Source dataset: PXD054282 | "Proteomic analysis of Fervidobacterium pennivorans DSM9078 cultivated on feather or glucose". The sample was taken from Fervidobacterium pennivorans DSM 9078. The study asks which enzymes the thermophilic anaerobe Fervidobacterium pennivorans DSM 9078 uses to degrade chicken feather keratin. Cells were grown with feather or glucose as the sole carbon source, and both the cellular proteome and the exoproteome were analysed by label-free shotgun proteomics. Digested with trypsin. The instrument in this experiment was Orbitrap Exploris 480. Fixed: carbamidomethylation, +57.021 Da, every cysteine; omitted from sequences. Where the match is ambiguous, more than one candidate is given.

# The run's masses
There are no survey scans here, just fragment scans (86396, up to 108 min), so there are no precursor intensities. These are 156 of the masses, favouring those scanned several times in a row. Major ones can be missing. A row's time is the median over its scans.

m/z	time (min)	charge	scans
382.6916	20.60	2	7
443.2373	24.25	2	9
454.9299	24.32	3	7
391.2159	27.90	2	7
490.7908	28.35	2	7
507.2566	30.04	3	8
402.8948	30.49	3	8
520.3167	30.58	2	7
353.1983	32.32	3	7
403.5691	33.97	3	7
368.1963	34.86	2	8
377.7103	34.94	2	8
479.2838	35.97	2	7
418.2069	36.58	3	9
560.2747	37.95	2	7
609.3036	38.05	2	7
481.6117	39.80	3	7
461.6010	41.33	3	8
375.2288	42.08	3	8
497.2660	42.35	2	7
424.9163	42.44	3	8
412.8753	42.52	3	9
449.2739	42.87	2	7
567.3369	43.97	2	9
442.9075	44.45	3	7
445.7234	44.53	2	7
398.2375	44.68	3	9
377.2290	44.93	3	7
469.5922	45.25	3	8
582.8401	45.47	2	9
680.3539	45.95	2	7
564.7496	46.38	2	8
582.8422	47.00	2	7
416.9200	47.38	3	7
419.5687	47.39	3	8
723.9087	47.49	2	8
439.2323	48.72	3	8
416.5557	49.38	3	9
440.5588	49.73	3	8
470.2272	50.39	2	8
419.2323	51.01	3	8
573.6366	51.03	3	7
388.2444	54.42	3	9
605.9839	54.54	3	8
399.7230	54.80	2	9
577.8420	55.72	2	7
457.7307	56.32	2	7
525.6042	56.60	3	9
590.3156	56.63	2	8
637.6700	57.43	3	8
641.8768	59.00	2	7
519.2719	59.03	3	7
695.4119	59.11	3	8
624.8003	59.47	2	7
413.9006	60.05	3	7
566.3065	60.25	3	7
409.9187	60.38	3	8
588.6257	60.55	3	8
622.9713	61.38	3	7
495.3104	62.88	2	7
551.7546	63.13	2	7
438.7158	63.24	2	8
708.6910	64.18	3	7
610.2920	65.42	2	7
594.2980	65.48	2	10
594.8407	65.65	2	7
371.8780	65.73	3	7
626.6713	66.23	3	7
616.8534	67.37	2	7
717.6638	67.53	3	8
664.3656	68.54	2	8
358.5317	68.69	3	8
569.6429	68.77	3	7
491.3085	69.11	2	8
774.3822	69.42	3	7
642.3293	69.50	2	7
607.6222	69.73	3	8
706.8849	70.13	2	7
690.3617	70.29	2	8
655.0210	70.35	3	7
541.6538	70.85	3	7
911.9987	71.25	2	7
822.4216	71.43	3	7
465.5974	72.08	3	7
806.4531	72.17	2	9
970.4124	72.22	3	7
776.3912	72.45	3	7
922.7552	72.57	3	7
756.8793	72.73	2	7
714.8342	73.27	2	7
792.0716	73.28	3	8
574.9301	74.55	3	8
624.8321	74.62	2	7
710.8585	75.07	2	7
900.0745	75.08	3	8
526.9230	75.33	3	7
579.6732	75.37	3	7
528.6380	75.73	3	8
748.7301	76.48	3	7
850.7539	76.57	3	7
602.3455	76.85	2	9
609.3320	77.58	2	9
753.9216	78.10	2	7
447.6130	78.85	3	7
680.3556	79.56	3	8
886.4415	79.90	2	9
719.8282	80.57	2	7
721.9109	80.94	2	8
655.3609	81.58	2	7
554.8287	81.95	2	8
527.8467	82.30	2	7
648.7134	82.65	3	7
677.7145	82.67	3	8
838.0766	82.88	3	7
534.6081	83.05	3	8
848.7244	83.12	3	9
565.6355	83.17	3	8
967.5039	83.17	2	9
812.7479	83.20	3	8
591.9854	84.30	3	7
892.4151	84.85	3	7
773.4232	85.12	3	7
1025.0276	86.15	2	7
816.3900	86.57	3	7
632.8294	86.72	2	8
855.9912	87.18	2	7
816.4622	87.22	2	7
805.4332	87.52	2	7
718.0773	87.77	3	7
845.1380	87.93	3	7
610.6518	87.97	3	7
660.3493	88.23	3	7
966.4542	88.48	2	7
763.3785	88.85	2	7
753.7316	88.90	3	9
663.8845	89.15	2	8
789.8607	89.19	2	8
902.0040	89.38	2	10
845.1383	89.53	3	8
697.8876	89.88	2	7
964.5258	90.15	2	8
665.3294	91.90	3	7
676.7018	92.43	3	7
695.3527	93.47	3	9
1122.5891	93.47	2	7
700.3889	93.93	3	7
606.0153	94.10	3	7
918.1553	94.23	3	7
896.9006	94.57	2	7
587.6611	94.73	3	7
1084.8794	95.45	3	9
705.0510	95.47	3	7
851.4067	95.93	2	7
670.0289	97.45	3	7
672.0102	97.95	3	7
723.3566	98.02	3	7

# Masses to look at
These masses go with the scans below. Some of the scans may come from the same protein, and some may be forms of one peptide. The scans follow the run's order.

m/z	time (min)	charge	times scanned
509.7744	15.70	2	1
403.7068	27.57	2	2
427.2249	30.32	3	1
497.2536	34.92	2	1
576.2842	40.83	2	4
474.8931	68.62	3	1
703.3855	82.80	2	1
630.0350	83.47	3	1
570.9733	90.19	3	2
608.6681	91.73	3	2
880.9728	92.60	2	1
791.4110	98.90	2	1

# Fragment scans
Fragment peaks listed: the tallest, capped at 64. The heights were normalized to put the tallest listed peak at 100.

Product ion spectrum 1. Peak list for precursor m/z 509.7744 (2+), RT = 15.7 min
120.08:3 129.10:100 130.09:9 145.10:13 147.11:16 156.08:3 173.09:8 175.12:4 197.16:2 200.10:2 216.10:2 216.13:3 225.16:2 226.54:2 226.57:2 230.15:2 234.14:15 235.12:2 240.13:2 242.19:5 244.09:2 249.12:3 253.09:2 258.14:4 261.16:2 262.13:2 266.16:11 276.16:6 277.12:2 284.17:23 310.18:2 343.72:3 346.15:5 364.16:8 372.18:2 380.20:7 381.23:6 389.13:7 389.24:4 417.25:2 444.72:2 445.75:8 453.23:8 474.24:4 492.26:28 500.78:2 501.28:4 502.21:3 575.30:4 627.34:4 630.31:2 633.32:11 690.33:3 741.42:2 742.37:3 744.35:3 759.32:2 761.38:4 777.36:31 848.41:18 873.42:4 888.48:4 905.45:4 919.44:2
Assignment: LKSDADIEK [almost certain]
From: Pyrophosphate--fructose 6-phosphate 1-phosphotransferase (pfp, H9UDC8)
Peak labels: y1-H2O (129.10); y1-NH3 (130.09); y1 (147.11); b2-NH3 (225.16); b2 (242.19); b5^2 (258.14); y2 (276.16); internal-SDAD (389.13); y3 (389.24); y8-NH3^2 (444.72); y8^2 (453.23); y5 (575.30); b6 (630.31); y6 (690.33); y7 (777.36); y8 (905.45)
Probably mixed in: TASQSEIER, 2+, precursor 510.75. Ions: b2 (173.09); y1 (175.12); y3 (417.25); y5 (633.32); y6 (761.38); y7 (848.41); y8 (919.44)

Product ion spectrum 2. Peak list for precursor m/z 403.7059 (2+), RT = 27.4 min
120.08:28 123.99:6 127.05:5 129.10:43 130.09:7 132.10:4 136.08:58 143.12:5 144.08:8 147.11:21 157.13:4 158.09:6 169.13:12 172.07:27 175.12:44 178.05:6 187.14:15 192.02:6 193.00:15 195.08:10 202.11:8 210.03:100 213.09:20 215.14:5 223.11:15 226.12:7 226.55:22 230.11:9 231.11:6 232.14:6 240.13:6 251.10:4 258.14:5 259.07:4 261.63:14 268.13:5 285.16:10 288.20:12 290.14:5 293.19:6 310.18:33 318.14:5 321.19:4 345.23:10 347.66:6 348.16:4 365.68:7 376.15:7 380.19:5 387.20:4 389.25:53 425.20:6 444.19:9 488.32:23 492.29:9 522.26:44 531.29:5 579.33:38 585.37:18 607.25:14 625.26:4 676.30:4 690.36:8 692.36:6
Assignment: NGLPDYK [almost certain]
From: Pyrophosphate--fructose 6-phosphate 1-phosphotransferase (pfp, H9UDC8)
Peak labels: y1-H2O (129.10); y1-NH3 (130.09); imm. Y (136.08); a2 (144.08); y1 (147.11); b2 (172.07); y4^2 (261.63); b3-NH3 (268.13); b3 (285.16); y2 (310.18); internal-PDY (376.15); y3 (425.20); y4 (522.26); y6 (692.36)
Probably mixed in: EM[+15.9949]KGYPVTIR, 3+, precursor 403.88. Ions: y1 (175.12); y2 (288.20); y3 (389.25); y4 (488.32); y5 (585.37); b5 (625.26)

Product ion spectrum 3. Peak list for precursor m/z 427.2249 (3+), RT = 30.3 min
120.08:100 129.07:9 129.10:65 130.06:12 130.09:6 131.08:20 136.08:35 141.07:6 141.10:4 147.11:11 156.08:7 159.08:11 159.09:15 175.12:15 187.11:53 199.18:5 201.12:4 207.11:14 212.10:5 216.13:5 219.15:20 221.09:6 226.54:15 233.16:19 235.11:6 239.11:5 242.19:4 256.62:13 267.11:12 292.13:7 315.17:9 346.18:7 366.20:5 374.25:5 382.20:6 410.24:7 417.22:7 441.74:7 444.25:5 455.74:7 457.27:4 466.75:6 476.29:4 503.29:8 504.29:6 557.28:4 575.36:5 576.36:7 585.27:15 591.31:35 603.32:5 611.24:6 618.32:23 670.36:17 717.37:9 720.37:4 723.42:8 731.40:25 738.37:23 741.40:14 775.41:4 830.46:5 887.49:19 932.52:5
Assignment: ASAYGVIDEARK [almost certain]
From: Pyrophosphate--fructose 6-phosphate 1-phosphotransferase (pfp, H9UDC8)
Peak labels: y1-H2O (129.10); y1-NH3 (130.09); a2 (131.08); imm. Y (136.08); b2-H2O (141.07); y1 (147.11); b2 (159.08); b3-H2O (212.10); internal-AYG (292.13); y6^2 (366.20); y3 (374.25); y8^2 (444.25); y4 (503.29); y5 (618.32); y6 (731.40); y7 (830.46); y8 (887.49)

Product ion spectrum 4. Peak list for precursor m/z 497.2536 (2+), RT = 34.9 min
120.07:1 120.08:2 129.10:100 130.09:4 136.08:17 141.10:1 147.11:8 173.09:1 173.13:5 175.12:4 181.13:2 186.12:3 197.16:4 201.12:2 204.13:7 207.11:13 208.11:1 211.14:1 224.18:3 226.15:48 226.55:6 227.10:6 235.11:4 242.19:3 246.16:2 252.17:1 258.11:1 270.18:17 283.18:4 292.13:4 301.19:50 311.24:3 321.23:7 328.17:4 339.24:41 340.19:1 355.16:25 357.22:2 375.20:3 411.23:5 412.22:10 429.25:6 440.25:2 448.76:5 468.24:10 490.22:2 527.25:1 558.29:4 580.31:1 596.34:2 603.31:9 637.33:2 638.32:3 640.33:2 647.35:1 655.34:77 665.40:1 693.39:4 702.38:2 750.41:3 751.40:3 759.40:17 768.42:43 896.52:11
Assignment: AYGVIDEAR [highly likely]
From: Pyrophosphate--fructose 6-phosphate 1-phosphotransferase (pfp, H9UDC8)
Peak labels: imm. Y (136.08); y1 (175.12); a2 (207.11); b2 (235.11); y2 (246.16); b3 (292.13); y3 (375.20); y4 (490.22); y5 (603.31); y6 (702.38); y7 (759.40)

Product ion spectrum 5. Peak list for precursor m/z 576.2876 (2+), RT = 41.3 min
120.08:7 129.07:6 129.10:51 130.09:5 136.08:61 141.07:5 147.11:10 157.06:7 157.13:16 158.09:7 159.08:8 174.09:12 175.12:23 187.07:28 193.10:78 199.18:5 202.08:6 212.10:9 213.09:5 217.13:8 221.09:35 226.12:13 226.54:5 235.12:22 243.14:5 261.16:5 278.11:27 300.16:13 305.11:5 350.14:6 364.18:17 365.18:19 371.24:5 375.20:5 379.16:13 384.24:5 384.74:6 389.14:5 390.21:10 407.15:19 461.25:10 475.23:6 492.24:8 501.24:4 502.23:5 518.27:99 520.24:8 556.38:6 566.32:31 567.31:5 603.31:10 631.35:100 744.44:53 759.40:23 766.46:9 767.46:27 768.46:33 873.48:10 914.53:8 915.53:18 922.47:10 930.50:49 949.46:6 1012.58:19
Relative to scan 3, the neutral mass is about 128.09 Da lighter. The peaks in common include scan 3's b2. Moved by the same mass: scan 3's y4 to 375.20 (y3 here), y6 to 603.31 (y5 here), y8 to 759.40 (y7 here).
Assignment: ASAYGVIDEAR [highly likely]
From: Pyrophosphate--fructose 6-phosphate 1-phosphotransferase (pfp, H9UDC8)
Peak labels: imm. Y (136.08); b2-H2O (141.07); y1-NH3 (158.09); b2 (159.08); y1 (175.12); b3-H2O (212.10); y3 (375.20); y5 (603.31); y7 (759.40); y8 (922.47)

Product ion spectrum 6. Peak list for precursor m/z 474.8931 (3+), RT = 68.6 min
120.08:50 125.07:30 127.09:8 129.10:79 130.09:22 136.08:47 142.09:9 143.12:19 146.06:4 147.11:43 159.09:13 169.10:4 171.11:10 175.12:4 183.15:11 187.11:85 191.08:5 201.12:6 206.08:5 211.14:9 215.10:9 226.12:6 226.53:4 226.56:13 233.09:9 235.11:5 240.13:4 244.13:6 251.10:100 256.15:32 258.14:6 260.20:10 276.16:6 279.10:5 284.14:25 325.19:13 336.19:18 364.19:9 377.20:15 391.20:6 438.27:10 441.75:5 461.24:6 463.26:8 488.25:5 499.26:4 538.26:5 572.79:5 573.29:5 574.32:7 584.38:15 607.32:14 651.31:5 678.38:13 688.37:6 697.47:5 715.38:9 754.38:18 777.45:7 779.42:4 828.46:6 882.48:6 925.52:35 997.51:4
Assignment: DYFDKFMVTEK [almost certain]
From: Pyrophosphate--fructose 6-phosphate 1-phosphotransferase (pfp, H9UDC8)
Peak labels: imm. F (120.08); y1-H2O (129.10); y1-NH3 (130.09); imm. Y (136.08); y1 (147.11); a2 (251.10); y2-H2O (258.14); y2 (276.16); b2 (279.10); y3 (377.20); internal-FDK (391.20); y7^2 (441.75); y8^2 (499.26); y9^2 (572.79); y9^2+i (573.29); y5 (607.32); y6 (754.38); y7 (882.48); y8 (997.51)

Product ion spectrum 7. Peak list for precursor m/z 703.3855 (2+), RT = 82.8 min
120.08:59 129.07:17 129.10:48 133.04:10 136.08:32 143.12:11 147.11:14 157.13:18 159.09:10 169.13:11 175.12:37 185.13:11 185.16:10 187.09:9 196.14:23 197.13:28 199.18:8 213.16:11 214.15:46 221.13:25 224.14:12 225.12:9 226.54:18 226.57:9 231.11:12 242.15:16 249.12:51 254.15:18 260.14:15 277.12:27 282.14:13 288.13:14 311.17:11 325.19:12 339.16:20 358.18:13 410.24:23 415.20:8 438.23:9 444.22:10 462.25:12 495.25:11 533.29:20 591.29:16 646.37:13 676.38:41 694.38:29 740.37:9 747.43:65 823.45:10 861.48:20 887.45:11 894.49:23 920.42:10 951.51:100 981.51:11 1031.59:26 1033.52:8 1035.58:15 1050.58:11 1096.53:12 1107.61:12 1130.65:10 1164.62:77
Assignment: QLGGVGFTIAGMVR [almost certain]
From: Pyrophosphate--fructose 6-phosphate 1-phosphotransferase (pfp, H9UDC8)
Peak labels: imm. F (120.08); internal-AG (129.07); internal-IA-CO (157.13); y1 (175.12); internal-IA (185.13); a2 (214.15); internal-FT-CO (221.13); b2-H2O (224.14); b2-NH3 (225.12); internal-FT-H2O (231.11); b2 (242.15); internal-FT (249.12); b3-NH3 (282.14); b4-NH3 (339.16); b5-NH3 (438.23); y4 (462.25); b6-NH3 (495.25); y5 (533.29); y6 (646.37); parent-H2O^2 (694.38); y8 (894.49); y9 (951.51); y10 (1050.58); y11 (1107.61); y12 (1164.62)

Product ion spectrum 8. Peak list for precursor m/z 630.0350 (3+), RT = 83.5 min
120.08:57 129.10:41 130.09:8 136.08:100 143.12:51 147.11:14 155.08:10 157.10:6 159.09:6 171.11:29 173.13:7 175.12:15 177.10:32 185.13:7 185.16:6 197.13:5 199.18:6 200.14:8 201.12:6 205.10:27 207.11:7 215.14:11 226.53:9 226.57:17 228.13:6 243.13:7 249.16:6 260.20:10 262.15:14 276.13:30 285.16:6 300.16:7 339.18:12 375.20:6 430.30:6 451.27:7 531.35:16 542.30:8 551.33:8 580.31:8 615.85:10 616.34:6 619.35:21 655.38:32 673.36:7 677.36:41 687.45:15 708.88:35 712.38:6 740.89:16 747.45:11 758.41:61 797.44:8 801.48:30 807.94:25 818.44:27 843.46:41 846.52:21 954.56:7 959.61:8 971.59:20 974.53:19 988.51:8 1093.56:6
Assignment: KNGLEIYVGINGVTGILK [almost certain]
From: Pyrophosphate--fructose 6-phosphate 1-phosphotransferase (pfp, H9UDC8)
Peak labels: y1-H2O (129.10); y1-NH3 (130.09); imm. Y (136.08); y1 (147.11); y2 (260.20); internal-NGL (285.16); internal-GLE (300.16); y4 (430.30); y5 (531.35); b5 (542.30); b6 (655.38); y7 (687.45); b15^2 (758.41); y8 (801.48); b7 (818.44); y10-NH3 (954.56); y10 (971.59); b9 (974.53)

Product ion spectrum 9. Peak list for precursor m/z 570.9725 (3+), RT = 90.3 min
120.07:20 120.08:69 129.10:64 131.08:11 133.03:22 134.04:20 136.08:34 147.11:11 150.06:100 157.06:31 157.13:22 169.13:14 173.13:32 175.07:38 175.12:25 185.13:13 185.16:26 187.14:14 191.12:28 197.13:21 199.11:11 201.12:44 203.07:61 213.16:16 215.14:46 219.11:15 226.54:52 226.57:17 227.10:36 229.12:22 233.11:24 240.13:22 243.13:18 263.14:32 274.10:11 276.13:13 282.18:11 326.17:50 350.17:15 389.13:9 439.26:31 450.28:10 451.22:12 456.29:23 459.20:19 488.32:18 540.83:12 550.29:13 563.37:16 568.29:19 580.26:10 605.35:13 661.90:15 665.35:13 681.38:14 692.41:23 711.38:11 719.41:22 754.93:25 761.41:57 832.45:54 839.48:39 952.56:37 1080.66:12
Assignment: SDADIEKLFEIFRK [almost certain]
From: Pyrophosphate--fructose 6-phosphate 1-phosphotransferase (pfp, H9UDC8)
Peak labels: imm. F (120.08); y1-H2O (129.10); y1 (147.11); a2 (175.07); b2 (203.07); b3 (274.10); b4 (389.13); y3 (450.28); y8^2 (540.83); y4 (563.37); y9^2 (605.35); y10^2 (661.90); y5 (692.41); y11^2 (719.41); y12^2 (754.93); y6 (839.48); y7 (952.56); y8 (1080.66)

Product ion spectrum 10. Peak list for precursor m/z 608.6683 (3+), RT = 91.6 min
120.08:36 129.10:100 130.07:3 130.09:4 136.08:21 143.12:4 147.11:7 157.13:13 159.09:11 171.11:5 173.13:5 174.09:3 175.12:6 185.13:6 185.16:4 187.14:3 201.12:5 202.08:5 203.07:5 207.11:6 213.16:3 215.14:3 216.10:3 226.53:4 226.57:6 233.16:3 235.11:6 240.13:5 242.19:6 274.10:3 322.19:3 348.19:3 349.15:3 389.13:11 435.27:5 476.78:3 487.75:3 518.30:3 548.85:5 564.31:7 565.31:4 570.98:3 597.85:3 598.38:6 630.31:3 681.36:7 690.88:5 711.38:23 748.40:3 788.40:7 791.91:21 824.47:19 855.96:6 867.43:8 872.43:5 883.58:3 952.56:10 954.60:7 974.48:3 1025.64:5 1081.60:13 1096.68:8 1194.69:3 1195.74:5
Against scan 1, the neutral mass is about 805.45 Da heavier. The peaks in common include scan 1's b2 and b6. Moved by the same mass, divided by the ion's charge: that scan's y1 to 952.56 (y7 here), y2 to 1081.60 (y8 here), y3 to 1194.69 (y9 here), y8^2 to 855.96 (y14^2 here).
Assignment: LKSDADIEKLFEIFR [almost certain]
From: Pyrophosphate--fructose 6-phosphate 1-phosphotransferase (pfp, H9UDC8)
Peak labels: imm. F (120.08); y1 (175.12); b2 (242.19); internal-SDA (274.10); y2 (322.19); internal-SDAD (389.13); y3 (435.27); y7^2 (476.78); y4 (564.31); y14^3 (570.98); y9^2 (597.85); b6 (630.31); y11^2 (690.88); y5 (711.38); y13^2 (791.91); y6 (824.47); y14^2 (855.96); b8 (872.43); y7 (952.56); y8 (1081.60); y9 (1194.69)

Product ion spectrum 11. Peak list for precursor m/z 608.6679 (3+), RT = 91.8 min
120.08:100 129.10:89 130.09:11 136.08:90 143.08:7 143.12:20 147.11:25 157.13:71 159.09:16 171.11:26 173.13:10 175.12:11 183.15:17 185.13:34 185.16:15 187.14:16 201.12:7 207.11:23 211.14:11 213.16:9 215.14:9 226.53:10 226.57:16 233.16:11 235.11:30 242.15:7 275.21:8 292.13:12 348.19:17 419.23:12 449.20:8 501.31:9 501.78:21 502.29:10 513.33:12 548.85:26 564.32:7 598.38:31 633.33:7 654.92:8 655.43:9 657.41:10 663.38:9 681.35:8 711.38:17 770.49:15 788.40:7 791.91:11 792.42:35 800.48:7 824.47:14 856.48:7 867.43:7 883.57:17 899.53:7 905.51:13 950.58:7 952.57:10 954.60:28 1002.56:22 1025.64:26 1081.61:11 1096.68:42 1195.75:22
The same precursor as scan 10 and at about the same time. Shared peaks include that scan's y1, y4, y5, y6, y7, y8 and y13^2.
Assignment: LKSDADIEKLFEIFR [highly likely]
From: Pyrophosphate--fructose 6-phosphate 1-phosphotransferase (pfp, H9UDC8)
Peak labels: imm. F (120.08); y1 (175.12); y4 (564.32); y5 (711.38); y13^2 (791.91); y6 (824.47); y7 (952.57); y8 (1081.61)

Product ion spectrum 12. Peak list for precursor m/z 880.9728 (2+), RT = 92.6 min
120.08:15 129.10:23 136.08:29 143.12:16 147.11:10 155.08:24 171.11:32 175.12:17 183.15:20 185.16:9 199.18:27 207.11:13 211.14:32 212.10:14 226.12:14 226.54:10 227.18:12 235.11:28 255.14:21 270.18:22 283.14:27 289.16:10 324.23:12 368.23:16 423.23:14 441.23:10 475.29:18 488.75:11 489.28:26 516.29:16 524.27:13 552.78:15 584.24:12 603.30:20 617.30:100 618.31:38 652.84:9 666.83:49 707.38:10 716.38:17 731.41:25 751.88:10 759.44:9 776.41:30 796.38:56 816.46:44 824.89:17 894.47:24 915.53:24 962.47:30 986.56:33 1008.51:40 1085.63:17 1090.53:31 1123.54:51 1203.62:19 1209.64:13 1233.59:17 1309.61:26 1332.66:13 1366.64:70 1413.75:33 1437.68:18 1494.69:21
Assignment: YALPLIQGEPYPPFR [almost certain]
From: Pyrophosphate--fructose 6-phosphate 1-phosphotransferase (pfp, H9UDC8)
Peak labels: imm. F (120.08); imm. Y (136.08); y1 (175.12); a2 (207.11); b2 (235.11); y4 (516.29); y12^2 (707.38); y6 (776.41); y8 (962.47); y9 (1090.53); y10 (1203.62); y12 (1413.75)
Probably mixed in: IIPPLITGHEMAGEVVAVGNAVTQVK, 3+, precursor 881.82. Ions: y1 (147.11); b2 (227.18); b3 (324.23); y4 (475.29); y7 (759.44); y8 (816.46); y9 (915.53); y10 (986.56); y11 (1085.63)

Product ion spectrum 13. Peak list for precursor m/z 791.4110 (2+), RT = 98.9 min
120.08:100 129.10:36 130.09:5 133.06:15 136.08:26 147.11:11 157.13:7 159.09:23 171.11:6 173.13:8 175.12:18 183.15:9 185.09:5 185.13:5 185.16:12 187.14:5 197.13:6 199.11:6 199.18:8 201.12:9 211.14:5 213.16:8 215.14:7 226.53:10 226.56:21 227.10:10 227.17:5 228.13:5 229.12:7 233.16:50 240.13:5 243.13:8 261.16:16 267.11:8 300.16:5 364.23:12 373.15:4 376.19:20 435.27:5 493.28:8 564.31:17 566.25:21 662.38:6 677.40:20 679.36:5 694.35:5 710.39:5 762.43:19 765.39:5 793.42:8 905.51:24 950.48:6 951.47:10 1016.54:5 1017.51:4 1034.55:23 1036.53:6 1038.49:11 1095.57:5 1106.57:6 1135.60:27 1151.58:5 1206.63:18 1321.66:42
Assignment: FLDATELDIEFLR [almost certain]
From: Pyrophosphate--fructose 6-phosphate 1-phosphotransferase (pfp, H9UDC8)
Peak labels: imm. F (120.08); y1 (175.12); internal-LD-CO (201.12); internal-EL-CO (215.14); internal-LD (229.12); a2 (233.16); internal-EL (243.13); b2 (261.16); internal-LDA (300.16); b3 (376.19); y3 (435.27); y4 (564.31); y5 (677.40); y7 (905.51); y8-H2O (1016.54); y8-NH3 (1017.51); y8 (1034.55); y9 (1135.60); y10 (1206.63); y11 (1321.66)

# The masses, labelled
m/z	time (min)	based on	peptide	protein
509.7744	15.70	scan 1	LKSDADIEK	pfp
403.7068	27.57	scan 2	NGLPDYK	pfp
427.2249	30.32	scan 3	ASAYGVIDEARK	pfp
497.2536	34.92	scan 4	AYGVIDEAR	pfp
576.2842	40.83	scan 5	ASAYGVIDEAR	pfp
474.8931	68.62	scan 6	DYFDKFMVTEK	pfp
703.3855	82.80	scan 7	QLGGVGFTIAGMVR	pfp
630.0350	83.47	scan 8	KNGLEIYVGINGVTGILK	pfp
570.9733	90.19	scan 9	SDADIEKLFEIFRK	pfp
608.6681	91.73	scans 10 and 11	LKSDADIEKLFEIFR	pfp
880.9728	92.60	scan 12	YALPLIQGEPYPPFR	pfp
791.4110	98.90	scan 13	FLDATELDIEFLR	pfp

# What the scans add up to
- Scans 1, 2, 3, 4, 5, 6, 7, 8, 9, 10, 11, 12 and 13: 12 peptides of Pyrophosphate--fructose 6-phosphate 1-phosphotransferase (pfp, H9UDC8). These scans cover residues 17-45, 48-60, 74-89, 256-269, 352-362 and 366-387 of its 392 residues.